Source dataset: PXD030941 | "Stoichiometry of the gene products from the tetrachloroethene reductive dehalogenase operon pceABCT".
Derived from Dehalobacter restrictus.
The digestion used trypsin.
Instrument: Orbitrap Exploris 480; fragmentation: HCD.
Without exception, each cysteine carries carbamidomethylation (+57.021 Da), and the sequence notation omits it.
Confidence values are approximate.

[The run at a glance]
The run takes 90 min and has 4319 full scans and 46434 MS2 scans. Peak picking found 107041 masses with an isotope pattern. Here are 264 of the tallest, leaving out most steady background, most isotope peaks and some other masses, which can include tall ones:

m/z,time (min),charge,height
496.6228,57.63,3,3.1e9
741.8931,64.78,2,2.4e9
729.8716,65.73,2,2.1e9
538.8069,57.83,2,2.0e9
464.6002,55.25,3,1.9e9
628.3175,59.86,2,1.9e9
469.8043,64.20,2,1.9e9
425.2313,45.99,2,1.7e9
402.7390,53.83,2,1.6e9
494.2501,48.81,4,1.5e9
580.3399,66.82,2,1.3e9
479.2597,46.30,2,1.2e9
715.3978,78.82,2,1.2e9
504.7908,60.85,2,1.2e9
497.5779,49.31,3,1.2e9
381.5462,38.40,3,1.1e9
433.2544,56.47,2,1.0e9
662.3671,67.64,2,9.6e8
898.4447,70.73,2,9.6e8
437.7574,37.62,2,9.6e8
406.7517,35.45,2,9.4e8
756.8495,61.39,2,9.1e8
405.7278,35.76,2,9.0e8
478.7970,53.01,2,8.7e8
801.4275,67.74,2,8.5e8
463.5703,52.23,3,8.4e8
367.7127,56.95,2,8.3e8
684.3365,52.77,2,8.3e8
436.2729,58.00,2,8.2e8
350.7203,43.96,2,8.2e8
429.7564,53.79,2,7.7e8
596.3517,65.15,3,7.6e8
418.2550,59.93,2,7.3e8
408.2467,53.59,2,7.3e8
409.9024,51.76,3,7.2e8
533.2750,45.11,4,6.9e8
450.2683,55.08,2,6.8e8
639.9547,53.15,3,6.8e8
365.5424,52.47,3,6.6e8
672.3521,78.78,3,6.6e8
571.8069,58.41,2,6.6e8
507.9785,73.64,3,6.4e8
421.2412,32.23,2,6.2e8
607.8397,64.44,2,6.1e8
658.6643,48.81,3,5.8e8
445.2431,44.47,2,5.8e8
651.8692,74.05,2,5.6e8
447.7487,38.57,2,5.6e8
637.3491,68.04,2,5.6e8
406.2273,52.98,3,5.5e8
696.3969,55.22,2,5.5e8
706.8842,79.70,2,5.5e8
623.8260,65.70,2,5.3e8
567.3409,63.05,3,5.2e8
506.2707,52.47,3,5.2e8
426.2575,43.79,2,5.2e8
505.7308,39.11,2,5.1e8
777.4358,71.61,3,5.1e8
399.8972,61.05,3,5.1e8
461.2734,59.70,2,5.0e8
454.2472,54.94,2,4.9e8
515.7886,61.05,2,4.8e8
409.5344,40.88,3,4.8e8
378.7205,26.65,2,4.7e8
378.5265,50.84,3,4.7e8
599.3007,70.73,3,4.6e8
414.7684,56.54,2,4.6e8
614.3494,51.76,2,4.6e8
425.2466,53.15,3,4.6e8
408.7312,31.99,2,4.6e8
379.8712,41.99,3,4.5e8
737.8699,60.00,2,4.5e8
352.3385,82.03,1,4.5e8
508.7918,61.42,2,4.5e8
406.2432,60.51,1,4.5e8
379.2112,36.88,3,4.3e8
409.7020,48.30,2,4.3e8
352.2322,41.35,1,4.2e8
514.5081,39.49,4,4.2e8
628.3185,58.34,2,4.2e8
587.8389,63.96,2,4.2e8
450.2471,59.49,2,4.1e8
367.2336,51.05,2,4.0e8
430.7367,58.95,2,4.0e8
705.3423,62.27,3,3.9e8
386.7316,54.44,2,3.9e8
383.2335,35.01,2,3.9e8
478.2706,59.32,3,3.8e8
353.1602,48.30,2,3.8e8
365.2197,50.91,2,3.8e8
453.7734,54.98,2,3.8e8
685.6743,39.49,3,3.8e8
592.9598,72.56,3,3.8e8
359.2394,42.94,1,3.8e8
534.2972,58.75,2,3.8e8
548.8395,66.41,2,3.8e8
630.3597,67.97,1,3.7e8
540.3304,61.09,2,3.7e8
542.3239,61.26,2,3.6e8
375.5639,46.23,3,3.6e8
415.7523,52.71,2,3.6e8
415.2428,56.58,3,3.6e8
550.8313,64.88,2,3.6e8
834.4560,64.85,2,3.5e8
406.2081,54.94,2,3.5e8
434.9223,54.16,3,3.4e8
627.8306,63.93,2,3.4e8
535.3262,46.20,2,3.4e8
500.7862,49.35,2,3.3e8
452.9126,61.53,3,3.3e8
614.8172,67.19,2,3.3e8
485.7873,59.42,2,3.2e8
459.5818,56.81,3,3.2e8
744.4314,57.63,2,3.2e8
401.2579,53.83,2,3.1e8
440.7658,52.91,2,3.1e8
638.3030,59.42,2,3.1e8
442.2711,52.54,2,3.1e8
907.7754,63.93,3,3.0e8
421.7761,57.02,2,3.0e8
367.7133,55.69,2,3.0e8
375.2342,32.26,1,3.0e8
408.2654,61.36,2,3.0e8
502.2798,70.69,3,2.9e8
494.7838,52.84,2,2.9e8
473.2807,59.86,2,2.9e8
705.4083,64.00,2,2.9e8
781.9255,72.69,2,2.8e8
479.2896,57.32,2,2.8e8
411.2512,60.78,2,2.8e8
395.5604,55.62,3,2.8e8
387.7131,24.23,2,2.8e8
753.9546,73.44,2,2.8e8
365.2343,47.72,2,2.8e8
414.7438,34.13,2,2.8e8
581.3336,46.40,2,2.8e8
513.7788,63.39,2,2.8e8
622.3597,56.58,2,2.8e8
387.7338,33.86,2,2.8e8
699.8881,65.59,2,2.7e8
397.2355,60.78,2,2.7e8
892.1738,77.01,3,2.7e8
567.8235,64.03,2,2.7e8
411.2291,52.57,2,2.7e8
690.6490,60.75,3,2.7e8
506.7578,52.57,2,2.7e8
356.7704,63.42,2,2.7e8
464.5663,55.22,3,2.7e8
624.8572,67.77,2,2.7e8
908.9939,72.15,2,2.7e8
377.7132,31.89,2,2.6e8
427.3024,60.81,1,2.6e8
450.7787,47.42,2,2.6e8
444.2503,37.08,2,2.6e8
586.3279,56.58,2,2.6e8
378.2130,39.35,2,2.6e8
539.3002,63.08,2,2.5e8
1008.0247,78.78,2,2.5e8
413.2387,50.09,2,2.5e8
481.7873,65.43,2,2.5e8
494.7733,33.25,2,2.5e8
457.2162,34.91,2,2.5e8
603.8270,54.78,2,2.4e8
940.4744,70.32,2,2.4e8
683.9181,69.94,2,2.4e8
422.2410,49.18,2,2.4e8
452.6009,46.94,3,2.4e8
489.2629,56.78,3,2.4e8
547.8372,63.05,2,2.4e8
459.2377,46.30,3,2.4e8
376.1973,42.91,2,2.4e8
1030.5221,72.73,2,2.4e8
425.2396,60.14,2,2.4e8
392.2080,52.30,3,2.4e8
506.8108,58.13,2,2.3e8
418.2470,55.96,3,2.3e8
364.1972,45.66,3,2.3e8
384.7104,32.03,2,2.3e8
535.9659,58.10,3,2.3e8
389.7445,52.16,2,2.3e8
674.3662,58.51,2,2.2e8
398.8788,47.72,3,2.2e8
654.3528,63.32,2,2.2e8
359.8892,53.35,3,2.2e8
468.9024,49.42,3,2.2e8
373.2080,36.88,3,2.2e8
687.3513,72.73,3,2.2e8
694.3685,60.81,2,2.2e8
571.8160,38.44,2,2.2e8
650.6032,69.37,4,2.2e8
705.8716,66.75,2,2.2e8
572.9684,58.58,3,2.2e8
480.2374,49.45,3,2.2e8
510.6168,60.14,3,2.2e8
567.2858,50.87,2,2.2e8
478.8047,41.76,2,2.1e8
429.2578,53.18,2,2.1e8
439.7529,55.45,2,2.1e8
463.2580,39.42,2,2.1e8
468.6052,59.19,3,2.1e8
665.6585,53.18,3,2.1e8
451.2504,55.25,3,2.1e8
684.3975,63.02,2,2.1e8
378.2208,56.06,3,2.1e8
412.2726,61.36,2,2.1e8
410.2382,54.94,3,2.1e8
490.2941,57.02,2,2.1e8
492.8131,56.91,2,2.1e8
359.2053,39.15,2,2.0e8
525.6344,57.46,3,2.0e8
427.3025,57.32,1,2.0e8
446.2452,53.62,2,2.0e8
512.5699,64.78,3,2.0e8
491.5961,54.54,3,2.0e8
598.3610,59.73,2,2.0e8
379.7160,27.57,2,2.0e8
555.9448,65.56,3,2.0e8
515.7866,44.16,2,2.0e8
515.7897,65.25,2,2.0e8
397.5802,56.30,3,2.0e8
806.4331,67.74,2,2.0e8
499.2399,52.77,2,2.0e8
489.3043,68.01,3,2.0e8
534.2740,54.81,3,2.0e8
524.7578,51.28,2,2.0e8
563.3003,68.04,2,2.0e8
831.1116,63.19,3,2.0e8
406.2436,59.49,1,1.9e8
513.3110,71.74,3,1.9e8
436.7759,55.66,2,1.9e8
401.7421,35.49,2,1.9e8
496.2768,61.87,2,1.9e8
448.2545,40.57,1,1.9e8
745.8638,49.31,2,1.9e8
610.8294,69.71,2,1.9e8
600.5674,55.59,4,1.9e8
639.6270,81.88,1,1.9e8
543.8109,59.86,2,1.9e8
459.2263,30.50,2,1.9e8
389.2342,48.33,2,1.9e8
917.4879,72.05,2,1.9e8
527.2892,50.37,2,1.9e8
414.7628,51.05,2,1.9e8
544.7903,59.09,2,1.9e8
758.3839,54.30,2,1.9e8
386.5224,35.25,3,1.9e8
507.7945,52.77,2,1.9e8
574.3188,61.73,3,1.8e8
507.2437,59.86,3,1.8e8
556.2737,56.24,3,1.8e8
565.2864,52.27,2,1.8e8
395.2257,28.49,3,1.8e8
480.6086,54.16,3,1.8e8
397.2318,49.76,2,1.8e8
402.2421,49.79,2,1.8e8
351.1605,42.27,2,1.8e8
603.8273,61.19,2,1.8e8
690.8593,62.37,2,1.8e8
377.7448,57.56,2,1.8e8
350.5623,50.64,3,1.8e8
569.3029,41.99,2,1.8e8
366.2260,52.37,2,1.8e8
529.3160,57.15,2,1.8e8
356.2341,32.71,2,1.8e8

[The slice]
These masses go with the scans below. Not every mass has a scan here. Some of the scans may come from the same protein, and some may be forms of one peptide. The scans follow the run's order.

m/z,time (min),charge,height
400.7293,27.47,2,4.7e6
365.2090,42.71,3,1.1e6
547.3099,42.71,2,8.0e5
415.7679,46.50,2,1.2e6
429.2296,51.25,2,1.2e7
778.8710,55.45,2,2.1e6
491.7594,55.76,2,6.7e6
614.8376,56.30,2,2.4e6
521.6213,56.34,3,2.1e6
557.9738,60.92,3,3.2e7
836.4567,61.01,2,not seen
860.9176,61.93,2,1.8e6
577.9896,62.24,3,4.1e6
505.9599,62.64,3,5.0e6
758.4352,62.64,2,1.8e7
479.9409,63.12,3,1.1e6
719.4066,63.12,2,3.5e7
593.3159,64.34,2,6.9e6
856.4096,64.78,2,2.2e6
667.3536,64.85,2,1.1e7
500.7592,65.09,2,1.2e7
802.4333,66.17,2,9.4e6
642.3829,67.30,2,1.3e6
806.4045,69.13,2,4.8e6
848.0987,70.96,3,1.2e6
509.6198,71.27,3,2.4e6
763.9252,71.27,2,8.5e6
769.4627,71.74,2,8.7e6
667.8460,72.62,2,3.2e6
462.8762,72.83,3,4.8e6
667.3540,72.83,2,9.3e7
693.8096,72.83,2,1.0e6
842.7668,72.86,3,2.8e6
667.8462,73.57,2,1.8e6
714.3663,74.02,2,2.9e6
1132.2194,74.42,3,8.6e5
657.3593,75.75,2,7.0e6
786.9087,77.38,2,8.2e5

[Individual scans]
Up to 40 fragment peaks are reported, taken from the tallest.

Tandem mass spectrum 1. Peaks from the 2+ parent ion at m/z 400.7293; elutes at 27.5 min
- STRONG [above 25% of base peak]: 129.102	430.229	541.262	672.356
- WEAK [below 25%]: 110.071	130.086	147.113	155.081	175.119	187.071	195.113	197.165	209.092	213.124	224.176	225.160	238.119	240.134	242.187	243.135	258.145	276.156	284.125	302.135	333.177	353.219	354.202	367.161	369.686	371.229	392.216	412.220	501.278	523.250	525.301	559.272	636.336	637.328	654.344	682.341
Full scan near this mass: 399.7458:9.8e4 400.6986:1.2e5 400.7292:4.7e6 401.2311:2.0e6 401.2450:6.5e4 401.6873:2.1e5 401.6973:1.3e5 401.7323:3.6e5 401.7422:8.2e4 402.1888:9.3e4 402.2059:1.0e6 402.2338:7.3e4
Annotated peaks: 147.11 y1 +K, 276.16 y2 +E, 333.18 y3 +G, 430.23 y4 +P, 559.27 y5 +E, 672.36 y6 +L, 242.19 b2 +KL, 371.23 b3 +E, 525.30 b5 +PG, 654.34 b6 +E, 129.10 y1-H2O, 130.09 y1-NH3, 258.15 y2-H2O, 412.22 y4-H2O, 541.26 y5-H2O, 224.18 b2-H2O, 225.16 b2-NH3, 353.22 b3-H2O, 354.20 b3-NH3, 636.34 b6-H2O, 392.22 parent-NH3 2+, 155.08 int(PG), 187.07 int(GE), 243.14 int(LE), 284.13 int(EPG)
Sequence: KLEPGEK (prob. 99%)

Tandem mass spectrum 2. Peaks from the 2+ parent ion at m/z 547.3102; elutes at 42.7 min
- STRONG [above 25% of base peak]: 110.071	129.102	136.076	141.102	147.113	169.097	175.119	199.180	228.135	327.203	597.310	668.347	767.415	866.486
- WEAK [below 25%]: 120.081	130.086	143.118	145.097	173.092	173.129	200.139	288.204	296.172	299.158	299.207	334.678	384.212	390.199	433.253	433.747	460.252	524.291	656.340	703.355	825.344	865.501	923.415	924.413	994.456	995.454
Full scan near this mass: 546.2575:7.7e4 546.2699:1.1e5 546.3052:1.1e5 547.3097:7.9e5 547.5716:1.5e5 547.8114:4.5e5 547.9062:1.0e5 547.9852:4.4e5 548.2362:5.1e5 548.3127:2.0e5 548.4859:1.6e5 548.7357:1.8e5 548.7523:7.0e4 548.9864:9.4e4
Annotated peaks: 175.12 y1 +R, 460.25 y4 +EVG, 597.31 y5 +H, 299.16 y5 2+, 668.35 y6 +A, 334.68 y6 2+, 767.42 y7 +V, 384.21 y7 2+, 866.49 y8 +V, 433.75 y8 2+, 228.14 b3 +GGI, 327.20 b4 +V, 200.14 a3, 299.21 a4, 110.07 imm(H)
Sequence: GGIVVAHEVGR (prob. 99%)

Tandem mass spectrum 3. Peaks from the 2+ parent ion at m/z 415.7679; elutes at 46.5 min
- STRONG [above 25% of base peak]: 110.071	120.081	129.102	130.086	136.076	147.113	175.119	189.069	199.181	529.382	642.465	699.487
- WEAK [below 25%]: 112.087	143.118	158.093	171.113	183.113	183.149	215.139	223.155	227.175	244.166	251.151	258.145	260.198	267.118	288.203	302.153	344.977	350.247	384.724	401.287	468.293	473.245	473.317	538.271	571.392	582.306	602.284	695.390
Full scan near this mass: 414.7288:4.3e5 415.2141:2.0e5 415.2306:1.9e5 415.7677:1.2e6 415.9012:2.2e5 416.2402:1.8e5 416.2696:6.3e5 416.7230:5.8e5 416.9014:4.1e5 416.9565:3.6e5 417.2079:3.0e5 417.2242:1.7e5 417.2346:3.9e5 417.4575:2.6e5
Annotated peaks: 147.11 y1 +K, 529.38 y4 +IIR, 642.47 y5 +L, 699.49 y6 +G, 350.25 y6 2+, 189.07 b2 +MG, 302.15 b3 +L, 129.10 y1-H2O, 130.09 y1-NH3, 112.09 imm(R-NH3)
Sequence: MGLIIRK (prob. 65%)

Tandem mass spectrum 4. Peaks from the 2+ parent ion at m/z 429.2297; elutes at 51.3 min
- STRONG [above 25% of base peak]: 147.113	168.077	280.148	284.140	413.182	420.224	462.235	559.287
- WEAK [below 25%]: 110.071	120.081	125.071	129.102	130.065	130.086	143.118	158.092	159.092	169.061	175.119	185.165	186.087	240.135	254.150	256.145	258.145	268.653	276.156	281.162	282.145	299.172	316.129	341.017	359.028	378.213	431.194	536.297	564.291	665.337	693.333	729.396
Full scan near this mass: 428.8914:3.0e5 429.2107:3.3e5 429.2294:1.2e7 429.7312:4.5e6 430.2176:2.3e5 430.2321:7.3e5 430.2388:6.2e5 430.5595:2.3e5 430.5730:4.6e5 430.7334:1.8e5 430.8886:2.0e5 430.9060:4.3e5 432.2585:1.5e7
Annotated peaks: 147.11 y1 +K, 276.16 y2 +E, 462.24 y3 +W, 559.29 y4 +P, 280.15 y4 2+, 729.40 y6 +GI, 186.09 b2 +QG, 299.17 b3 +I, 129.10 y1-H2O, 130.09 y1-NH3, 258.15 y2-H2O, 168.08 b2-H2O, 169.06 b2-NH3, 281.16 b3-H2O, 282.15 b3-NH3, 378.21 b4-H2O, 564.29 b5-H2O, 693.33 b6-H2O, 158.09 a2, 420.22 parent-H2O 2+, 256.15 int(PW-CO), 284.14 int(PW), 316.13 int(WE), 413.18 int(PWE), 159.09 imm(W)
Sequence: QGIPWEK (prob. 99%)

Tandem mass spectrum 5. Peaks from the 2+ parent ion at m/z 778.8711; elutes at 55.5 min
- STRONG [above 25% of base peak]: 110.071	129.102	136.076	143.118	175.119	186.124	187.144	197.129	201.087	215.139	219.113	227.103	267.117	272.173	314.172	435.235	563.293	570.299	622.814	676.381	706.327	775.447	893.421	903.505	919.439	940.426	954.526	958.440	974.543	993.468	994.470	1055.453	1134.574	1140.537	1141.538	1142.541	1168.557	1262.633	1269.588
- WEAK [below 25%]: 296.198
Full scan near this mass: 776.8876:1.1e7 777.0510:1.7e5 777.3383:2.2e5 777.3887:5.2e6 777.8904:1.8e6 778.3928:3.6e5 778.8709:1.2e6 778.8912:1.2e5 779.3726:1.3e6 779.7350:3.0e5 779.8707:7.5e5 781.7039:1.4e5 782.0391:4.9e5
Annotated peaks: 175.12 y1 +R, 272.17 y2 +P, 435.24 y3 +Y, 563.29 y4 +Q, 676.38 y5 +L, 775.45 y6 +V, 903.51 y7 +Q, 974.54 y8 +A, 1134.57 y9 +C, 1262.63 y10 +Q, 267.12 a2, 136.08 imm(Y)
Sequence: YMQCAQVLQYPR (prob. 99%)

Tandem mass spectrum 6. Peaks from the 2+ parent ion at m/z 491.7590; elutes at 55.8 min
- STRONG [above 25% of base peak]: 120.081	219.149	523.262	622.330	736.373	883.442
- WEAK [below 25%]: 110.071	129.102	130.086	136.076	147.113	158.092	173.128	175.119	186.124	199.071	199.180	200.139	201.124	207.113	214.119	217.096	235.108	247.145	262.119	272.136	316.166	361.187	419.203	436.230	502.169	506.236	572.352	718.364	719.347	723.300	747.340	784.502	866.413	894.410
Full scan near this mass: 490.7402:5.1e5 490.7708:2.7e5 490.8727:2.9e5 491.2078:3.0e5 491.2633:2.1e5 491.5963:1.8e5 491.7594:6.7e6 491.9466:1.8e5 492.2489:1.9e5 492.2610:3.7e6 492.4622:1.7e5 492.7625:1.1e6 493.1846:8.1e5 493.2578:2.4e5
Annotated peaks: 175.12 y1 +R, 436.23 y3 +FN, 523.26 y4 +S, 622.33 y5 +V, 736.37 y6 +N, 883.44 y7 +F, 247.15 b2 +VF, 361.19 b3 +N, 158.09 y1-NH3, 272.14 y2-NH3, 419.20 y3-NH3, 506.24 y4-NH3, 718.36 y6-H2O, 719.35 y6-NH3, 866.41 y7-NH3, 219.15 a2, 186.12 int(NV-CO), 207.11 int(SF-CO), 214.12 int(NV), 217.10 int(SF-H2O), 235.11 int(SF), 262.12 int(FN), 120.08 imm(F)
Sequence: VFNVSFNR (prob. 99%)

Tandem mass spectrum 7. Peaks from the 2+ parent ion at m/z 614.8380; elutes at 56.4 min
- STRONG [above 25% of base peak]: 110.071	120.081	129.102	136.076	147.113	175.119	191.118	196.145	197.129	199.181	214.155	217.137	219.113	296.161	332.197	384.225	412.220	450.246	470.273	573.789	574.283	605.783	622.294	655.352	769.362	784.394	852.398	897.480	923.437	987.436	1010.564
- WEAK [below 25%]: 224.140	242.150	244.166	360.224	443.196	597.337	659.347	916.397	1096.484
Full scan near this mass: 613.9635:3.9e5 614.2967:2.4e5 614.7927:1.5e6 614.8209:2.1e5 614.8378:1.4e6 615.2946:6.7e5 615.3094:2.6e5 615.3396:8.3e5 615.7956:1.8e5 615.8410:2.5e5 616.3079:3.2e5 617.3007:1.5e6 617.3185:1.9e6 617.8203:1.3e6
Annotated peaks: 175.12 y1 +R, 470.27 y4 +PPT, 655.35 y6 +GQ, 784.39 y7 +E, 897.48 y8 +I, 1010.56 y9 +L, 219.11 b2 +AF, 332.20 b3 +L, 191.12 a2, 296.16 int(PPT), 120.08 imm(F)
Sequence: AFLIEGQPPTR (prob. 99%)
Likely also present: QLAM(+15.99)FGDFQR [z=2] - 242.15 b2, 450.25 y3, 622.29 y5, 769.36 y6, 916.40 y7, 987.44 y8

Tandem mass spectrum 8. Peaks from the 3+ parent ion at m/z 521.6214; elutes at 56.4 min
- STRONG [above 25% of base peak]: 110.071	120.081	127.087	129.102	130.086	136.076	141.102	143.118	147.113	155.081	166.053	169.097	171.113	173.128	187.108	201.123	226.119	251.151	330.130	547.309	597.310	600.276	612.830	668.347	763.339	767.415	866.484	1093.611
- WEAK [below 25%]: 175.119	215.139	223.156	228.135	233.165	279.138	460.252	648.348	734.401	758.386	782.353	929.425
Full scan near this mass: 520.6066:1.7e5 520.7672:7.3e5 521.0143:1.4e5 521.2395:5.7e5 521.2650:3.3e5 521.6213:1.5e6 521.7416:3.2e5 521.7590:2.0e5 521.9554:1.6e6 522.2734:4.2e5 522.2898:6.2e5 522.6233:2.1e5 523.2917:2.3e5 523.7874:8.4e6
Against scan 2, this peptide measures about 469.24 Da heavier. Recurring here: that scan's y1, y4, y5, y6, y7 and y8.
Annotated peaks: 175.12 y1 +R, 460.25 y4 +EVG, 597.31 y5 +H, 668.35 y6 +A, 767.42 y7 +V, 866.48 y8 +V, 1093.61 y11 +GGI, 547.31 y11 2+, 612.83 y12 2+ +M, 648.35 y13 2+ +A, 171.11 b2 +IG, 143.12 a2, 127.09 int(GP-CO), 141.10 int(PA-CO), 155.08 int(GP), 169.10 int(PA), 226.12 int(GPA), 228.14 int(GGI), 110.07 imm(H)
Sequence: IGPAMGGIVVAHEVGR (prob. 99%)

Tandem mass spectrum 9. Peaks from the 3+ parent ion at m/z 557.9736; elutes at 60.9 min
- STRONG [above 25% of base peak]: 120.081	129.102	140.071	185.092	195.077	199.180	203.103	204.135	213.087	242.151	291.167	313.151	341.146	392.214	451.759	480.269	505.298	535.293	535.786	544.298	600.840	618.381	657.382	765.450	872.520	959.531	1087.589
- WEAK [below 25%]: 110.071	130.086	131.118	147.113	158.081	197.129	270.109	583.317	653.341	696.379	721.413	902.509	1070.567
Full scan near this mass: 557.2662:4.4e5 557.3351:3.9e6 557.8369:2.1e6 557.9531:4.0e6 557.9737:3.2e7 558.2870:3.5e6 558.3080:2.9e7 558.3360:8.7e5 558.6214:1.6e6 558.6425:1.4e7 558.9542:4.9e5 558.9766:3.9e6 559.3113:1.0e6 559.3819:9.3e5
Annotated peaks: 147.11 y1 +K, 204.14 y2 +G, 291.17 y3 +S, 392.21 y4 +T, 505.30 y5 +L, 618.38 y6 +L, 765.45 y7 +F, 902.51 y8 +H, 451.76 y8 2+, 959.53 y9 +G, 480.27 y9 2+, 1087.59 y10 +Q, 544.30 y10 2+, 600.84 y11 2+ +L, 657.38 y12 2+ +L, 721.41 y14 2+ +GA, 129.10 y1-H2O, 130.09 y1-NH3, 1070.57 y10-NH3, 535.29 y10-H2O 2+, 535.79 y10-NH3 2+, 213.09 b2-H2O, 270.11 b3-H2O, 341.15 b4-H2O, 203.10 a2, 242.15 int(LQ), 110.07 imm(H), 120.08 imm(F)
Sequence: ETGALLQGHFLLTSGK (prob. 99%)

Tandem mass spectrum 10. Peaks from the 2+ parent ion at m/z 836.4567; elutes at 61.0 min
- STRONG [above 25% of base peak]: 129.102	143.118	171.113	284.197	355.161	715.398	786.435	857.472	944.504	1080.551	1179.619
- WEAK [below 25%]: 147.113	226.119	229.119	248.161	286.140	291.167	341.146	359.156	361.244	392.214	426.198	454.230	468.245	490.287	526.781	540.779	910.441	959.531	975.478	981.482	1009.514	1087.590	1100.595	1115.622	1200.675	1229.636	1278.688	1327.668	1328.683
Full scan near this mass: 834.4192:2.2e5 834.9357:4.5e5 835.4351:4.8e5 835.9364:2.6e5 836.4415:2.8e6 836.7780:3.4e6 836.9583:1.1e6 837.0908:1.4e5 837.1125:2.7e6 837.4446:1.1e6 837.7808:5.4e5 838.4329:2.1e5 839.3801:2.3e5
Same neutral mass as scan 9, at another charge and at about the same time. Recurring here: that scan's y1, y3, y4, y9 and y10.
Annotated peaks: 147.11 y1 +K, 291.17 y3 +SG, 392.21 y4 +T, 959.53 y9, 1087.59 y10 +Q, 1200.68 y11 +L, 359.16 b4, 129.10 y1-H2O, 341.15 b4-H2O
Sequence: ETGALLQGHFLLTSGK (prob. 90%)
Likely also present: AVLLM(+15.99)AGDHGVVVEGVSAAPQEITK [z=3] - 171.11 b2, 248.16 y2, 284.20 b3, 361.24 y3, 490.29 y4, 715.40 y6, 786.44 y7, 857.47 y8, 944.50 y9, 981.48 b10, 1080.55 b11, 1100.60 y11, 1179.62 b12, 1229.64 y12, 1278.69 b13

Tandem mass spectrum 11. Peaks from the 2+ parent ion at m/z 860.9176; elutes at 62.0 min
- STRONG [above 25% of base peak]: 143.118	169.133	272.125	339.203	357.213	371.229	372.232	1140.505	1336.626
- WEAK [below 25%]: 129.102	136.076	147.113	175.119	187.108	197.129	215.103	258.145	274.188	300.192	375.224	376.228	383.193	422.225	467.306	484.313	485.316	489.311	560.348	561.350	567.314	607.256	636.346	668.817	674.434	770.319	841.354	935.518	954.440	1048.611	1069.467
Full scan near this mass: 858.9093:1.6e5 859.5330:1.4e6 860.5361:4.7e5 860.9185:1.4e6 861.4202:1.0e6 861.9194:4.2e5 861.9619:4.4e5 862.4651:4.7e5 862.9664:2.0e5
Annotated peaks: 147.11 y1 +K, 607.26 y5, 770.32 y6 +Y, 841.35 y7 +A, 954.44 y8 +L, 1069.47 y9 +D, 1140.51 y10 +A, 1336.63 y12 +PV, 668.82 y12 2+, 215.10 b2 +VD, 272.13 b3 +G, 129.10 y1-H2O, 187.11 a2, 169.13 int(PV-CO), 197.13 int(PV), 383.19 int(DGIP), 567.31 int(PVADLA), 136.08 imm(Y)
Sequence: VDGIPVADLAYEEDSK (prob. 99%)

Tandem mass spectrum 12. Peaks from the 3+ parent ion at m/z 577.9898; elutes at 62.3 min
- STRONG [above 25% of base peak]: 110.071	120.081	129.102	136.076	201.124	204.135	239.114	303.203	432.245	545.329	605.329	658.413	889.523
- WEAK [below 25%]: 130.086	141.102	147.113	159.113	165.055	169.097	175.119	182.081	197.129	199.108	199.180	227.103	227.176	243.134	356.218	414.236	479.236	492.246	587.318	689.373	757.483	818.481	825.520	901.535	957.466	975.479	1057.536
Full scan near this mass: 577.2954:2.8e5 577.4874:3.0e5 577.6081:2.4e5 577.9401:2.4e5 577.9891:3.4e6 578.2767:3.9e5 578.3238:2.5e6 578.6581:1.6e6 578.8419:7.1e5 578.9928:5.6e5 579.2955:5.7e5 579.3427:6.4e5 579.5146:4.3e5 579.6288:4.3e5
Annotated peaks: 147.11 y1 +K, 204.14 y2 +G, 303.20 y3 +V, 432.25 y4 +E, 545.33 y5 +I, 658.41 y6 +L, 757.48 y7 +V, 901.54 y9 +GS, 492.25 b4, 605.33 b5 +L, 975.48 b9, 129.10 y1-H2O, 130.09 y1-NH3, 414.24 y4-H2O, 587.32 b5-H2O, 957.47 b9-H2O, 479.24 b9-H2O 2+, 199.11 int(PE-CO), 199.18 int(LI-CO), 227.10 int(PE), 227.18 int(LI), 243.13 int(IE), 356.22 int(LIE), 120.08 imm(F)
Sequence: KFTDLPEGSVLIEVGK (prob. 99%)

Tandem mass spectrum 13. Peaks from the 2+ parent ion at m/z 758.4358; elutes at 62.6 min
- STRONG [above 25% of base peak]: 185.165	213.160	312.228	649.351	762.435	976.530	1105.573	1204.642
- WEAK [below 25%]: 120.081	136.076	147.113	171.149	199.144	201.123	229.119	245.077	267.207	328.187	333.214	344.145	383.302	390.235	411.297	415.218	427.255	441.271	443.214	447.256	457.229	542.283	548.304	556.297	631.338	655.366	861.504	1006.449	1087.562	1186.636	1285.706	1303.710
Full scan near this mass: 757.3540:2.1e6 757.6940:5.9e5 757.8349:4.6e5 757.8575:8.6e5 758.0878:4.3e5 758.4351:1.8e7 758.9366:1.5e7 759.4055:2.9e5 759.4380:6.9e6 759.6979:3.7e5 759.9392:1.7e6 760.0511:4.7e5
Annotated peaks: 147.11 y1 +K, 333.21 y3 +SV, 390.24 y4 +G, 447.26 y5 +G, 548.30 y6 +T, 649.35 y7 +T, 762.44 y8 +I, 861.50 y9 +V, 976.53 y10 +D, 1105.57 y11 +E, 1204.64 y12 +V, 1303.71 y13 +V, 213.16 b2 +VL, 312.23 b3 +V, 411.30 b4 +V, 655.37 b6 +ED, 631.34 y7-H2O, 1087.56 y11-H2O, 1186.64 y12-H2O, 1285.71 y13-H2O, 185.17 a2, 383.30 a4, 171.15 int(VV-CO), 199.14 int(VV), 201.12 int(VE-CO), 229.12 int(VE), 245.08 int(ED), 328.19 int(VVE), 344.15 int(VED), 441.27 int(LVVE), 443.21 int(VVED), 457.23 int(EDVI)
Sequence: VLVVEDVITTGGSVK (prob. 99%)

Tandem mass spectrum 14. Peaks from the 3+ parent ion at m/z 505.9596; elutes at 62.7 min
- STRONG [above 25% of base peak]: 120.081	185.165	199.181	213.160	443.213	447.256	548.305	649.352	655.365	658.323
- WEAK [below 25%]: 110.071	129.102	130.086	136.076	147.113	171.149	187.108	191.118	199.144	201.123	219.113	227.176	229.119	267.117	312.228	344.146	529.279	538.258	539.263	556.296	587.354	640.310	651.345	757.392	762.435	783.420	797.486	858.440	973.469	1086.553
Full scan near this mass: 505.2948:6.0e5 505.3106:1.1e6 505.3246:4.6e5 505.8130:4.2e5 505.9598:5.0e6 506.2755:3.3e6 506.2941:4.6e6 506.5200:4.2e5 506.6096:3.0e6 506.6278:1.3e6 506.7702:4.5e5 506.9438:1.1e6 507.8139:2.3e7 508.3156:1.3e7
Same neutral mass as scan 13, at another charge and at about the same time. Shared peaks include scan 13's b2, b3, b6, y1, y5, y6, y7 and y8.
Annotated peaks: 147.11 y1 +K, 447.26 y5, 548.31 y6 +T, 649.35 y7 +T, 762.44 y8 +I, 213.16 b2 +VL, 312.23 b3 +V, 655.37 b6 +VED, 129.10 y1-H2O, 130.09 y1-NH3, 187.11 y4-NH3 2+, 185.17 a2, 171.15 int(VV-CO), 199.14 int(VV), 201.12 int(VE-CO), 229.12 int(VE), 344.15 int(VED), 443.21 int(VVED)
Sequence: VLVVEDVITTGGSVK (prob. 99%)

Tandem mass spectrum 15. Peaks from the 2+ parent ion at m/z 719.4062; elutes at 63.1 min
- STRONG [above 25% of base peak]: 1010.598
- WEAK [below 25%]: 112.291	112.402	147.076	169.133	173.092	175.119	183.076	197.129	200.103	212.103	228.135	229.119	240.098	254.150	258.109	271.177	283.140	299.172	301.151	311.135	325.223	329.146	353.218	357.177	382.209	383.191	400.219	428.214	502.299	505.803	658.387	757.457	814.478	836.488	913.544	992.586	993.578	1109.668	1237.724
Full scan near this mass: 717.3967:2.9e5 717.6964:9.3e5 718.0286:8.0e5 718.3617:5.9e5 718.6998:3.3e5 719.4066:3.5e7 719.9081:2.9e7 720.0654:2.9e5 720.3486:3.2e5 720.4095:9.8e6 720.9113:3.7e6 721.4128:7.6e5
Annotated peaks: 175.12 y1 +R, 502.30 y4 +LVD, 658.39 y6 +GV, 757.46 y7 +V, 814.48 y8 +G, 913.54 y9 +V, 1010.60 y10 +P, 505.80 y10 2+, 1109.67 y11 +V, 1237.72 y13 +GA, 258.11 b3 +EAG, 329.15 b4 +A, 428.21 b5 +V, 992.59 y10-H2O, 993.58 y10-NH3, 183.08 b2-H2O, 240.10 b3-H2O, 311.14 b4-H2O, 173.09 a2, 301.15 a4, 400.22 a5, 169.13 int(VP-CO), 197.13 int(VP), 200.10 int(AGA), 228.14 int(GAV), 254.15 int(PVG), 299.17 int(AGAV), 353.22 int(VPVG)
Sequence: EAGAVPVGVGVLVDR (prob. 99%)

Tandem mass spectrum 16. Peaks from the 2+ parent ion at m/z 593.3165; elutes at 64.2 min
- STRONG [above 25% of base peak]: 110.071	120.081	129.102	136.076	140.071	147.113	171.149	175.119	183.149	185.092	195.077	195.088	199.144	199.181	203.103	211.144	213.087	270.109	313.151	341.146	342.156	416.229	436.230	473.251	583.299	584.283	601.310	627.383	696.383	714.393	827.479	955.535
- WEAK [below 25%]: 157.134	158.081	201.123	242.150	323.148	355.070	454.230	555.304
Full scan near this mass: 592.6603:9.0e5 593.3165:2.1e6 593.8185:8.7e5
Relative to scan 10, this peptide measures about 486.28 Da lighter. Moved by the same mass: that scan's y9 to 473.25 (y4 here), y10 to 601.31 (y5 here), y11 to 714.39 (y6 here).
Annotated peaks: 416.23 y3 +HFL, 473.25 y4 +G, 601.31 y5 +Q, 714.39 y6 +L, 827.48 y7 +L, 955.54 y9 +GA, 454.23 b9 2+, 584.28 y5-NH3, 213.09 b2-H2O, 270.11 b3-H2O, 341.15 b4-H2O, 203.10 a2, 195.09 int(GH), 242.15 int(LQ), 323.15 int(QGH), 342.16 int(GHF), 436.23 int(LQGH), 110.07 imm(H), 120.08 imm(F)
Sequence: ETGALLQGHFL (prob. 99%)

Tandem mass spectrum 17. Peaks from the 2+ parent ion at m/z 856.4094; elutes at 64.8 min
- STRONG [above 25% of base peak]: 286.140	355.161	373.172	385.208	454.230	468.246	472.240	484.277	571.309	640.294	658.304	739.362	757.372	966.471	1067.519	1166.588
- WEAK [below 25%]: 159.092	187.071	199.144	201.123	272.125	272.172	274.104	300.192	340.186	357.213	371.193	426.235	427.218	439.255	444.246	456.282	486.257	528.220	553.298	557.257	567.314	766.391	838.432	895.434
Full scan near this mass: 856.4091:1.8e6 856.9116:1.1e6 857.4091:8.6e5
Annotated peaks: 272.17 y2 +PR, 766.39 y6, 895.43 y7 +E, 966.47 y8 +A, 1067.52 y9 +T, 1166.59 y10 +V, 528.22 b6-H2O, 159.09 imm(W)
Sequence: GTGSGWVTAEYSMLPR (prob. 90%)

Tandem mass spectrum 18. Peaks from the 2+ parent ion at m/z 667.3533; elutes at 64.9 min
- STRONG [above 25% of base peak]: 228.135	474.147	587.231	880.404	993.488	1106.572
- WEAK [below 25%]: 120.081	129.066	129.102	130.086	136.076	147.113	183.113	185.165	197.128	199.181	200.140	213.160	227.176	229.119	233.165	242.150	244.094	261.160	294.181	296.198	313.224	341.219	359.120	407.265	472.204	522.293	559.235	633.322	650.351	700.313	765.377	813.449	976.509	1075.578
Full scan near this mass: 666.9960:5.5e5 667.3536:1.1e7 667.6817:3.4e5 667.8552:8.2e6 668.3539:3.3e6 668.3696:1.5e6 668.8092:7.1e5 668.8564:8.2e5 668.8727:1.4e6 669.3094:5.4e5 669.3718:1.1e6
Annotated peaks: 147.11 y1 +K, 294.18 y2 +F, 407.27 y3 +I, 522.29 y4 +D, 1106.57 y9, 228.14 b2 +LN, 129.10 y1-H2O, 130.09 y1-NH3, 200.14 a2, 359.12 int(END), 472.20 int(ENDI), 120.08 imm(F)
Sequence: LNENDILDIFK (prob. 99%)

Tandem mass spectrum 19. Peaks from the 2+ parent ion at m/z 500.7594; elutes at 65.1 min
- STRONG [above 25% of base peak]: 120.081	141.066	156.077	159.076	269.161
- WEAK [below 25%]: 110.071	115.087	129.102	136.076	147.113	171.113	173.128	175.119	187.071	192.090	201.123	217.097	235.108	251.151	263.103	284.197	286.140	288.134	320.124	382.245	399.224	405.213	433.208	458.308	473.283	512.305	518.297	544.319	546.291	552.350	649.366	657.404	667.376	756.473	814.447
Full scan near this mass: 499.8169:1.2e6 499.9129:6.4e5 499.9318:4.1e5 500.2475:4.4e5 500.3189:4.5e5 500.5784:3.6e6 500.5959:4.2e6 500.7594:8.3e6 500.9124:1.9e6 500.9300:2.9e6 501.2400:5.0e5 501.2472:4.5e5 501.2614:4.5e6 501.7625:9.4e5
Annotated peaks: 156.08 y1 +H, 269.16 y2 +L, 382.25 y3 +L, 552.35 y5 +GL, 667.38 y6 +D, 814.45 y7 +F, 187.07 b2 +AD, 251.15 y2-H2O, 649.37 y6-H2O, 159.08 a2, 171.11 int(GL), 235.11 int(DF-CO), 263.10 int(DF), 284.20 int(GLL), 286.14 int(DGL), 320.12 int(FDG), 399.22 int(DGLL), 433.21 int(FDGL), 110.07 imm(H), 120.08 imm(F)
Sequence: ADFDGLLLH (prob. 99%)

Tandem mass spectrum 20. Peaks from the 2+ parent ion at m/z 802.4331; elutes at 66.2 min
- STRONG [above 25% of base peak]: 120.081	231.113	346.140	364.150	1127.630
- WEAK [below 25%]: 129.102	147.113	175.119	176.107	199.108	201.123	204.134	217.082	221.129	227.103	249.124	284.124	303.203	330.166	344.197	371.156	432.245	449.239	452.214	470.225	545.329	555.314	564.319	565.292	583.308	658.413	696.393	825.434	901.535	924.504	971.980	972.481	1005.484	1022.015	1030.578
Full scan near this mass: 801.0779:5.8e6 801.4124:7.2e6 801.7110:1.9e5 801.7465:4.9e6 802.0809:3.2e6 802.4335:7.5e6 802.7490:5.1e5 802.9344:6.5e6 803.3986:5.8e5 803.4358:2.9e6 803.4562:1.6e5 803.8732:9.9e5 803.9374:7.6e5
Compared with scan 12, this peptide measures about 128.10 Da lighter. The peaks in common include scan 12's y1, y2, y3, y4, y5, y6 and y9. Shifted by that mass: scan 12's b4 to 364.15 (b3 here).
Annotated peaks: 147.11 y1 +K, 204.13 y2 +G, 303.20 y3 +V, 432.25 y4 +E, 545.33 y5 +I, 658.41 y6 +L, 901.54 y9 +GSV, 1030.58 y10 +E, 1127.63 y11 +P, 564.32 y11 2+, 249.12 b2 +FT, 364.15 b3 +D, 129.10 y1-H2O, 555.31 y11-H2O 2+, 231.11 b2-H2O, 346.14 b3-H2O, 221.13 a2, 199.11 int(PE-CO), 217.08 int(TD), 227.10 int(PE), 284.12 int(PEG), 330.17 int(TDL), 371.16 int(PEGS), 470.23 int(PEGSV), 583.31 int(PEGSVL), 120.08 imm(F)
Sequence: FTDLPEGSVLIEVGK (prob. 99%)

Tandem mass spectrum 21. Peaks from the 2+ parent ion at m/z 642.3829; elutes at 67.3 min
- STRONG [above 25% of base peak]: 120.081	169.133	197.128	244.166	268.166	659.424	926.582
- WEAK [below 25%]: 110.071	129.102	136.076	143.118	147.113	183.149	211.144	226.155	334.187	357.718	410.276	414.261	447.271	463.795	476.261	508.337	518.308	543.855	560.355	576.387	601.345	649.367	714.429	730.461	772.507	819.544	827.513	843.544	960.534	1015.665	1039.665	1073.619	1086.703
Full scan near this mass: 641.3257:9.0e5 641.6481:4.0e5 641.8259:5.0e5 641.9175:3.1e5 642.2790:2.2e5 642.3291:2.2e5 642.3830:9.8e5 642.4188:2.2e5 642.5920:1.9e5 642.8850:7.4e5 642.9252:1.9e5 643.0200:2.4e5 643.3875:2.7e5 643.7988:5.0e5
Annotated peaks: 147.11 y1 +K, 960.53 y10, 1073.62 y11 +I, 211.14 b2 +PL, 129.10 y1-H2O, 827.51 y9-H2O, 414.26 y9-H2O 2+, 183.15 a2
Sequence: PLIDSIAAISVGK (prob. 60%)

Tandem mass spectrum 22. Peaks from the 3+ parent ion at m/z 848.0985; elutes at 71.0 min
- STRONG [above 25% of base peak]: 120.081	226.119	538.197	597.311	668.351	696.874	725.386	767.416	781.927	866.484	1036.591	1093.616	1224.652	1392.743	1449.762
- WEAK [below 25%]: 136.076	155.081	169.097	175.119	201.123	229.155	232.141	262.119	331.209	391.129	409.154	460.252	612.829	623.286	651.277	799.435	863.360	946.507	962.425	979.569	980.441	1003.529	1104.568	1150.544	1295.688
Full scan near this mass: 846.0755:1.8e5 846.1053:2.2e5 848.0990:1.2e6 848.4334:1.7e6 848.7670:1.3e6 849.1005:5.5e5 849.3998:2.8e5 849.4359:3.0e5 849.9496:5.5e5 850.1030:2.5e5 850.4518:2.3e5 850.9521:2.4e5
Against scan 8, this peptide measures about 979.43 Da heavier. Shared peaks include scan 8's y1, y4, y5, y6, y7, y8, y11 and y12 2+. Shifted by that mass: scan 8's b2 to 1150.54 (b11 here).
Annotated peaks: 175.12 y1 +R, 232.14 y2 +G, 331.21 y3 +V, 460.25 y4 +E, 597.31 y5 +H, 668.35 y6 +A, 767.42 y7 +V, 866.48 y8 +V, 979.57 y9 +I, 1036.59 y10 +G, 1093.62 y11 +G, 1224.65 y12 +M, 612.83 y12 2+, 1295.69 y13 +A, 1392.74 y14 +P, 696.87 y14 2+, 1449.76 y15 +G, 725.39 y15 2+, 781.93 y16 2+ +I, 946.51 y19 2+ +ETV, 262.12 b3 +FGG, 409.15 b4 +M(+15.99), 538.20 b5 +E, 651.28 b6 +I, 980.44 b9 +ETV, 1150.54 b11 +IG, 863.36 b8-H2O, 962.43 b9-H2O, 623.29 a6, 155.08 int(GP), 169.10 int(PA), 201.12 int(TV), 226.12 int(GPA), 391.13 int(GGM(+15.99)E), 120.08 imm(F)
Sequence: FGGM(+15.99)EIETVIGPAMGGIVVAHEVGR (prob. 99%)

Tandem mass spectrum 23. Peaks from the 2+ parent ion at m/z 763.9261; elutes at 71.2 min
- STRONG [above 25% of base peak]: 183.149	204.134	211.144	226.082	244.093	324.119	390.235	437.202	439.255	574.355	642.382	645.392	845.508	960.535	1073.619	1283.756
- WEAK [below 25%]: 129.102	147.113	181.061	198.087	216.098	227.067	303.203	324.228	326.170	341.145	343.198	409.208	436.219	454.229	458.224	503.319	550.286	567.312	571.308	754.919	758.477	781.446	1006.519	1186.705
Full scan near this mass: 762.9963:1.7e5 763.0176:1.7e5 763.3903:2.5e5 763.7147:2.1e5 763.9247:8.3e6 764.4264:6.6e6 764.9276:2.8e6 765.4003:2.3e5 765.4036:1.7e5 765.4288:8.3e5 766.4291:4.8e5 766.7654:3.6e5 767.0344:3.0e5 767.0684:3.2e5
Annotated peaks: 147.11 y1 +K, 204.13 y2 +G, 303.20 y3 +V, 390.24 y4 +S, 503.32 y5 +I, 574.36 y6 +A, 645.39 y7 +A, 758.48 y8 +I, 845.51 y9 +S, 960.54 y10 +D, 1073.62 y11 +I, 1186.71 y12 +L, 1283.76 y13 +P, 642.38 y13 2+, 244.09 b2 +QN(+0.98), 341.15 b3 +P, 454.23 b4 +L, 567.31 b5 +I, 129.10 y1-H2O, 226.08 b2-H2O, 227.07 b2-NH3, 324.12 b3-NH3, 436.22 b4-H2O, 437.20 b4-NH3, 550.29 b5-NH3, 1006.52 b10-H2O, 216.10 a2, 754.92 parent-H2O 2+, 183.15 int(PL-CO), 211.14 int(PL), 324.23 int(PLI), 326.17 int(N(+0.98)PL), 343.20 int(SIAA), 439.26 int(N(+0.98)PLI)
Sequence: QN(+0.98)PLIDSIAAISVGK (prob. 99%)

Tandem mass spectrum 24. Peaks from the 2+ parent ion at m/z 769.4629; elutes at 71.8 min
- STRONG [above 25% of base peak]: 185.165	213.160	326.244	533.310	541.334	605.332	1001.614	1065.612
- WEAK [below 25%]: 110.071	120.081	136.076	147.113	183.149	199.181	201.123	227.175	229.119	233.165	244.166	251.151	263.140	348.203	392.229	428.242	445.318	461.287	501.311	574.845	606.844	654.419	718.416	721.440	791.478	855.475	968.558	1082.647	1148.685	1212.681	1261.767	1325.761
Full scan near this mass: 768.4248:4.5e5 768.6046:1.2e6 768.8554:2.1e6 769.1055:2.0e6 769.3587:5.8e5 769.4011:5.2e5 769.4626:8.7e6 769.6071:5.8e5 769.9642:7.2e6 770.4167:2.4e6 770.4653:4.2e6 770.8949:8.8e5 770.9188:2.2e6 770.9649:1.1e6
Annotated peaks: no assignments
Sequence: none found

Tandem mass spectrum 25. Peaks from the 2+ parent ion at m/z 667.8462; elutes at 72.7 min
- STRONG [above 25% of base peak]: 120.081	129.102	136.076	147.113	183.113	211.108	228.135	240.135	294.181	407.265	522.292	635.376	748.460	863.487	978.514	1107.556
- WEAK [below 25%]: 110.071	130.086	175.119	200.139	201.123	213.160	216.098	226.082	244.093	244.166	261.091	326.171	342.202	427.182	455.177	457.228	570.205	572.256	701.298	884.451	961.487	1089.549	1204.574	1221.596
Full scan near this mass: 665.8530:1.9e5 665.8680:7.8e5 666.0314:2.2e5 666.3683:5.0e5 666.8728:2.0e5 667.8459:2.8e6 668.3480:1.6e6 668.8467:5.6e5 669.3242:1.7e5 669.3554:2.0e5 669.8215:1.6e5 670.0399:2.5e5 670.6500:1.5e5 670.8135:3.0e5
Compared with scan 18, this peptide measures about 0.99 Da heavier. Recurring here: that scan's b2, y1, y2, y3 and y4. Shifted by that mass: scan 18's y9 to 1107.56.
Annotated peaks: 147.11 y1 +K, 294.18 y2 +F, 407.27 y3 +I, 522.29 y4 +D, 635.38 y5 +L, 748.46 y6 +I, 863.49 y7 +D, 978.51 y8 +N(+0.98), 1107.56 y9 +E, 1221.60 y10 +N, 228.14 b2 +LN, 129.10 y1-H2O, 130.09 y1-NH3, 961.49 y8-NH3, 1089.55 y9-H2O, 1204.57 y10-NH3, 211.11 b2-NH3, 455.18 b4-NH3, 570.21 b5-NH3, 200.14 a2, 216.10 int(NE-CO), 226.08 int(NE-H2O), 244.09 int(NE), 342.20 int(DIL), 457.23 int(N(+0.98)DIL), 120.08 imm(F)
Sequence: LNEN(+0.98)DILDIFK (prob. 99%)

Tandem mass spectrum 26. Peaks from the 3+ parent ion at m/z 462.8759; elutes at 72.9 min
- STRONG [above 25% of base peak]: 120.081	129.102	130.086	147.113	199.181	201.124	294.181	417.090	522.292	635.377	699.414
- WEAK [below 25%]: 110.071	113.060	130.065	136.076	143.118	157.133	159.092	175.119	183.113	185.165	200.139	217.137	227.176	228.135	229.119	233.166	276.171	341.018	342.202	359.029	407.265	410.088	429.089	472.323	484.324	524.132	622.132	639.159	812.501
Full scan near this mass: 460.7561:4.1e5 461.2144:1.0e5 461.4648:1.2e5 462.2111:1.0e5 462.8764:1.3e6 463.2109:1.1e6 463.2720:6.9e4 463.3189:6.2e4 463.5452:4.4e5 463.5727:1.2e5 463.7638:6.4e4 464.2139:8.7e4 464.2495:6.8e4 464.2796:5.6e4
Against scan 18, this peptide measures about 52.91 Da heavier. Recurring here: that scan's b2, y1, y2, y3 and y4.
Annotated peaks: 147.11 y1 +K, 294.18 y2 +F, 407.27 y3 +I, 522.29 y4 +D, 635.38 y5 +L, 228.14 b2 +LN, 410.09 b3 +E(+52.91), 524.13 b4 +N, 639.16 b5 +D, 129.10 y1-H2O, 130.09 y1-NH3, 276.17 y2-H2O, 622.13 b5-NH3, 200.14 a2, 199.18 int(IL-CO), 201.12 int(DI-CO), 227.18 int(IL), 229.12 int(DI), 342.20 int(DIL), 120.08 imm(F)
Sequence: LNENDILDIFK, carrying an iron(III) ion in place of three protons (+52.911 Da) at an undetermined site (prob. 90%)

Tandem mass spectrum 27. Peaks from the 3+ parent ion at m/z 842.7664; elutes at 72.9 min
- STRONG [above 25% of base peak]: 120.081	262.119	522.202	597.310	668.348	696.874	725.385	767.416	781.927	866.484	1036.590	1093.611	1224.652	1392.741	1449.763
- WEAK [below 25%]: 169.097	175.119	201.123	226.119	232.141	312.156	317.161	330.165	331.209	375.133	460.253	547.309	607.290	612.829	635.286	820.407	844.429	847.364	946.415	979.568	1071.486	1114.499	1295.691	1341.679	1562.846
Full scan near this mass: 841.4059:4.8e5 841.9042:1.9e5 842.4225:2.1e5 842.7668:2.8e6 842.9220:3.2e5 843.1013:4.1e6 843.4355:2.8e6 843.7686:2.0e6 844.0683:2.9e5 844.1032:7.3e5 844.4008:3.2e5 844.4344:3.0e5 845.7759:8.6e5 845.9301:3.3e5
Against scan 22, the neutral mass is about 16.00 Da lighter. Shared peaks include that scan's y12, y12 2+, y13, y14, y14 2+, y15, y15 2+ and y16 2+. Moved by the same mass: scan 22's b5 to 522.20, b6 to 635.29.
Annotated peaks: 175.12 y1 +R, 232.14 y2 +G, 331.21 y3 +V, 460.25 y4 +E, 597.31 y5 +H, 668.35 y6 +A, 767.42 y7 +V, 866.48 y8 +V, 979.57 y9 +I, 1036.59 y10 +G, 1093.61 y11 +G, 547.31 y11 2+, 1224.65 y12 +M, 612.83 y12 2+, 1295.69 y13 +A, 1392.74 y14 +P, 696.87 y14 2+, 1449.76 y15 +G, 725.39 y15 2+, 1562.85 y16 +I, 781.93 y16 2+, 262.12 b3 +FGG, 522.20 b5 +ME, 635.29 b6 +I, 847.36 b8-H2O, 607.29 a6, 169.10 int(PA), 201.12 int(TV), 226.12 int(GPA), 312.16 int(ETV-H2O), 330.17 int(ETV), 375.13 int(GGME), 120.08 imm(F)
Sequence: FGGMEIETVIGPAMGGIVVAHEVGR (prob. 99%)

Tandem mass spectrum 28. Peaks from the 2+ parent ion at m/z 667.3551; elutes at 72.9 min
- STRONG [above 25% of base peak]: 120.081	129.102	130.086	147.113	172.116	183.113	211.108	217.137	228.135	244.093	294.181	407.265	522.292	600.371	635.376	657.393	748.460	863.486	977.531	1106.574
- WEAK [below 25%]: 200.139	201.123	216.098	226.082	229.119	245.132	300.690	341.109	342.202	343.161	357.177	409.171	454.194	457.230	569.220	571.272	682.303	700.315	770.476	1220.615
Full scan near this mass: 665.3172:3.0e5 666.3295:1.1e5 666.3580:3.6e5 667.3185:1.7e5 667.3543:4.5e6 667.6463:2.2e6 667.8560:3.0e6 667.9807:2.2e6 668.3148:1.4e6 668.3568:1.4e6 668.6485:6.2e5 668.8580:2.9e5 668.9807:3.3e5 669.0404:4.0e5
Same precursor as scan 18, but 8 min later. Shared peaks include scan 18's b2, y1, y2, y3, y4 and y9.
Annotated peaks: 147.11 y1 +K, 294.18 y2 +F, 407.27 y3 +I, 522.29 y4 +D, 635.38 y5 +L, 748.46 y6 +I, 863.49 y7 +D, 977.53 y8 +N, 1106.57 y9 +E, 1220.62 y10 +N, 228.14 b2 +LN, 357.18 b3 +E, 129.10 y1-H2O, 130.09 y1-NH3, 211.11 b2-NH3, 454.19 b4-NH3, 569.22 b5-NH3, 682.30 b6-NH3, 200.14 a2, 201.12 int(DI-CO), 216.10 int(NE-CO), 226.08 int(NE-H2O), 229.12 int(DI), 244.09 int(NE), 342.20 int(DIL), 343.16 int(NDI), 457.23 int(DILD), 120.08 imm(F)
Sequence: LNENDILDIFK (prob. 99%)

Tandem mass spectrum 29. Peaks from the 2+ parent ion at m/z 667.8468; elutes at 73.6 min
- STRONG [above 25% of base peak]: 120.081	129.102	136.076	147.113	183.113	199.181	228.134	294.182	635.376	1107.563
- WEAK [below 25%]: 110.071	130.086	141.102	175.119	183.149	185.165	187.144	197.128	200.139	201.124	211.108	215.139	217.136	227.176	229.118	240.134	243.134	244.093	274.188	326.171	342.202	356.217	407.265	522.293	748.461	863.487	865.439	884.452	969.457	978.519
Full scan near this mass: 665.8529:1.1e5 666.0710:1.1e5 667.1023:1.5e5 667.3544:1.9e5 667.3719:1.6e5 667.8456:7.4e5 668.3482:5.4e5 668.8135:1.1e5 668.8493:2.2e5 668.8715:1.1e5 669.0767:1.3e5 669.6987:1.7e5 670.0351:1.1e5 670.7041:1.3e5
The same precursor as scan 25. Shared peaks include that scan's y2, y3, y4, y5, y6, y7, y8 and y9.
Annotated peaks: 147.11 y1 +K, 294.18 y2 +F, 407.27 y3 +I, 522.29 y4 +D, 635.38 y5 +L, 748.46 y6 +I, 863.49 y7 +D, 978.52 y8 +N(+0.98), 1107.56 y9 +E, 228.13 b2 +LN, 129.10 y1-H2O, 130.09 y1-NH3, 211.11 b2-NH3, 200.14 a2, 199.18 int(IL-CO), 201.12 int(DI-CO), 227.18 int(IL), 229.12 int(DI), 244.09 int(NE), 342.20 int(DIL), 120.08 imm(F)
Sequence: LNEN(+0.98)DILDIFK (prob. 99%)

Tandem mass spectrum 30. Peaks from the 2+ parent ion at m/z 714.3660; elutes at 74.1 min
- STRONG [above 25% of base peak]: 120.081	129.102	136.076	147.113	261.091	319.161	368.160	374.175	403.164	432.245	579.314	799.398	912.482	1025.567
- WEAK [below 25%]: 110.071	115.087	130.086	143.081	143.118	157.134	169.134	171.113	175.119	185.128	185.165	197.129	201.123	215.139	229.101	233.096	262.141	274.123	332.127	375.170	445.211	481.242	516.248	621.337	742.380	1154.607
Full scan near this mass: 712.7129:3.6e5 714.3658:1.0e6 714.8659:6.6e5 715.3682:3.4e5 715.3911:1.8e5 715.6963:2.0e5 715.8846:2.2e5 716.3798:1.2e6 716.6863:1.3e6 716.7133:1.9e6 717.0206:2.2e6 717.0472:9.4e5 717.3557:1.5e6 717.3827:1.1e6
Annotated peaks: 147.11 y1 +K, 262.14 y2 +D, 319.16 y3 +G, 432.25 y4 +I, 579.31 y5 +F, 742.38 y6 +Y, 799.40 y7 +G, 912.48 y8 +L, 1025.57 y9 +L, 1154.61 y10 +E, 143.08 b2 +AA, 274.12 b3 +M, 403.16 b4 +E, 516.25 b5 +L, 129.10 y1-H2O, 130.09 y1-NH3, 115.09 a2, 375.17 a4, 143.12 int(LG-CO), 171.11 int(LG), 233.10 int(ME-CO), 261.09 int(ME), 332.13 int(AME), 368.16 int(GYF), 374.18 int(MEL), 445.21 int(AMEL), 481.24 int(LGYF), 120.08 imm(F), 136.08 imm(Y)
Sequence: AAMELLGYFIGDK (prob. 99%)

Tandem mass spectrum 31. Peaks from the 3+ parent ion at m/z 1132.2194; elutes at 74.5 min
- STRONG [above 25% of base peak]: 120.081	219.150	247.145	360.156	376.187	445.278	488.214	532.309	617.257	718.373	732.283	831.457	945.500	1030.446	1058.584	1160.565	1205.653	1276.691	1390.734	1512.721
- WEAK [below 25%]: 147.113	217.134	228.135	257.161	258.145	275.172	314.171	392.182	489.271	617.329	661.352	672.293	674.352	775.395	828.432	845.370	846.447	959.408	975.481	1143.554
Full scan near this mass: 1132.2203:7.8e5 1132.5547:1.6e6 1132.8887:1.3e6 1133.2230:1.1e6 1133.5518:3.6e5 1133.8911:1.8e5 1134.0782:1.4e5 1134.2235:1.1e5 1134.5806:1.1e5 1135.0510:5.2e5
Annotated peaks: 147.11 y1 +K, 275.17 y2 +Q, 445.28 y4 +GI, 532.31 y5 +S, 661.35 y6 +E, 718.37 y7 +G, 831.46 y8 +L, 945.50 y9 +N, 1058.58 y10 +L, 1205.65 y11 +F, 1276.69 y12 +A, 1390.73 y13 +N, 247.15 b2 +FV, 376.19 b3 +E, 489.27 b4 +I, 617.33 b5 +Q, 674.35 b6 +G, 775.40 b7 +T, 975.48 b9 +AE, 1160.57 b11 +GQ, 257.16 y2-H2O, 258.15 y2-NH3, 828.43 b8-H2O, 219.15 a2, 228.14 int(LN), 360.16 int(PFD), 488.21 int(QPFD), 617.26 int(PFDQE), 732.28 int(PFDQED), 120.08 imm(F)
Sequence: FVEIQGTAEGQPFDQEDLNAFLNLGESGIQK (prob. 99%)

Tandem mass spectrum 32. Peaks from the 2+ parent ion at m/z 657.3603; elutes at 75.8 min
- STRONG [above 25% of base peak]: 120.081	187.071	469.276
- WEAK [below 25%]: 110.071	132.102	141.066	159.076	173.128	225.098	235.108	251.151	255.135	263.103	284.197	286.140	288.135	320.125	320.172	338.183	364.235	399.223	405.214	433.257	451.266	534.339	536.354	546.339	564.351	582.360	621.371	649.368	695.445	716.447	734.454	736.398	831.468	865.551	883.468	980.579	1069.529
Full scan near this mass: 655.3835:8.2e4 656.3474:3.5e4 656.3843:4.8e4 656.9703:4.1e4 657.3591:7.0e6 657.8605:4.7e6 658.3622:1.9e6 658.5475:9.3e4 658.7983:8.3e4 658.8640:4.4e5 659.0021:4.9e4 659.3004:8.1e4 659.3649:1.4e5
Relative to scan 19, the neutral mass is about 313.20 Da heavier. Shared peaks include that scan's b2. Moved by the same mass: that scan's y1 to 469.28 (y4 here), y2 to 582.36 (y5 here), y3 to 695.45 (y6 here), y5 to 865.55 (y8 here), y6 to 980.58 (y9 here).
Annotated peaks: 132.10 y1 +I, 469.28 y4 +HSL, 582.36 y5 +L, 695.45 y6 +L, 865.55 y8 +GL, 980.58 y9 +D, 187.07 b2 +AD, 1069.53 b10, 451.27 y4-H2O, 564.35 y5-H2O, 159.08 a2, 225.10 int(HS), 235.11 int(DF-CO), 251.15 int(LH), 263.10 int(DF), 284.20 int(GLL), 286.14 int(DGL), 320.13 int(FDG), 320.17 int(LHS-H2O), 338.18 int(LHS), 364.24 int(LLH), 399.22 int(DGLL), 110.07 imm(H), 120.08 imm(F)
Sequence: ADFDGLLLHSLI (prob. 99%)

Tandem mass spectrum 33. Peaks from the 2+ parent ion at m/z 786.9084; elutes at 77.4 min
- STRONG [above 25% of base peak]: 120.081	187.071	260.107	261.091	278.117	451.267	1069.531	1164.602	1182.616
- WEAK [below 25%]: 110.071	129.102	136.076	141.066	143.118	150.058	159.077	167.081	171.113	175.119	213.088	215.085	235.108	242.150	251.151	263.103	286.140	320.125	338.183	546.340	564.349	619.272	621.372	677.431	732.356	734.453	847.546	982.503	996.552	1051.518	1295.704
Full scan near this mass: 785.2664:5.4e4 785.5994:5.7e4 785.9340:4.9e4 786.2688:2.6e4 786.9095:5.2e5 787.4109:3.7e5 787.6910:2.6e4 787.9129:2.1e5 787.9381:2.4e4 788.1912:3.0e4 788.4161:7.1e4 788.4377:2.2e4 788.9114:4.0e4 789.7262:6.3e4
Annotated peaks: 150.06 y1 +M, 278.12 y2 +Q, 187.07 b2 +AD, 619.27 b6, 732.36 b7 +L, 982.50 b9 +LH, 1069.53 b10 +S, 1182.62 b11 +L, 1295.70 b12 +I, 260.11 y2-H2O, 261.09 y2-NH3, 1051.52 b10-H2O, 1164.60 b11-H2O, 159.08 a2, 143.12 int(GL-CO), 171.11 int(GL), 235.11 int(DF-CO), 242.15 int(IQ), 251.15 int(LH), 263.10 int(DF), 286.14 int(DGL), 320.13 int(FDG), 338.18 int(LHS), 451.27 int(LLHS), 110.07 imm(H), 120.08 imm(F)
Sequence: ADFDGLLLHSLIQM (prob. 99%)

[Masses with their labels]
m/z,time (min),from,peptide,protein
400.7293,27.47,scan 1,KLEPGEK,pyrE
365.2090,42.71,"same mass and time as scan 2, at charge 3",GGIVVAHEVGR,pyrE
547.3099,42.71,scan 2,GGIVVAHEVGR,pyrE
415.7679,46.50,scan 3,MGLIIRK (uncertain),"Uncharacterized protein (A0A857DJU2), if the peptide is right"
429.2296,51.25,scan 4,QGIPWEK,pyrE
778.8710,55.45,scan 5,YMQCAQVLQYPR,pyrE
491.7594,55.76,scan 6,VFNVSFNR,PDZ domain-containing protein (A0A857DLP8)
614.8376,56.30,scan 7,AFLIEGQPPTR,Uncharacterized protein (A0A857DJU2)
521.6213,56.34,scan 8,IGPAMGGIVVAHEVGR,pyrE
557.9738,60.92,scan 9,ETGALLQGHFLLTSGK,pyrE
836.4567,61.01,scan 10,ETGALLQGHFLLTSGK,pyrE
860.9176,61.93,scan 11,VDGIPVADLAYEEDSK,rph
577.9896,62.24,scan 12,KFTDLPEGSVLIEVGK,rph
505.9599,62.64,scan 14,VLVVEDVITTGGSVK,pyrE
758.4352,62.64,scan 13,VLVVEDVITTGGSVK,pyrE
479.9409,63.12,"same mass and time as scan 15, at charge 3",EAGAVPVGVGVLVDR,pyrE
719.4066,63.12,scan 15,EAGAVPVGVGVLVDR,pyrE
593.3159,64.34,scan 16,ETGALLQGHFL,pyrE
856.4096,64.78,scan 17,GTGSGWVTAEYSMLPR,rph
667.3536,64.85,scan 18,LNENDILDIFK,pyrE
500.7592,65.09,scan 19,ADFDGLLLH,pyrE
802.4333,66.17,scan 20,FTDLPEGSVLIEVGK,rph
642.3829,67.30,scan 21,PLIDSIAAISVGK (uncertain),"rph, if the peptide is right"
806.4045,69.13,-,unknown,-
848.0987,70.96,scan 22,FGGM(+15.99)EIETVIGPAMGGIVVAHEVGR,pyrE
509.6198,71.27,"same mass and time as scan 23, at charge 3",QN(+0.98)PLIDSIAAISVGK,rph
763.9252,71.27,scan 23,QN(+0.98)PLIDSIAAISVGK,rph
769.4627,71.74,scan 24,unknown,-
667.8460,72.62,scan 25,LNEN(+0.98)DILDIFK,pyrE
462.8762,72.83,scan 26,"LNENDILDIFK and an iron(III) ion in place of three protons (+52.911 Da), position not fixed by the fragments",pyrE
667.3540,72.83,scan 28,LNENDILDIFK,pyrE
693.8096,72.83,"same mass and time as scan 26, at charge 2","LNENDILDIFK and an iron(III) ion in place of three protons (+52.911 Da), position not fixed by the fragments",pyrE
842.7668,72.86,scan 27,FGGMEIETVIGPAMGGIVVAHEVGR,pyrE
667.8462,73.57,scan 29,LNEN(+0.98)DILDIFK,pyrE
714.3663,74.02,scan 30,AAMELLGYFIGDK,PDZ domain-containing protein (A0A857DLP8)
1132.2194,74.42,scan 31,FVEIQGTAEGQPFDQEDLNAFLNLGESGIQK,rph
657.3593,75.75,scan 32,ADFDGLLLHSLI,pyrE
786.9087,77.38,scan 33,ADFDGLLLHSLIQM,pyrE

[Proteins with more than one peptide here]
- Scans 1, 2, 4, 5, 8, 9, 10, 13, 14, 15, 16, 18, 19, 22, 25, 26, 27, 28, 29, 32 and 33: 14 peptides of Orotate phosphoribosyltransferase (pyrE, A0A857DNG1). These scans cover residues 17-43, 48-59, 72-96, 119-140, 148-162, 167-180 and 195-201 of its 208 residues.
- Scans 6 and 30: 2 peptides of PDZ domain-containing protein (GQ588_13205, A0A857DLP8). These scans cover residues 234-246 and 458-465 of its 541 residues.
- Scans 11, 12, 17, 20, 23 and 31: 6 peptides of Ribonuclease PH (rph, A0A857DM36). These scans cover residues 20-35, 54-69, 153-183 and 198-228 of its 244 residues. Scan 21 may belong here too.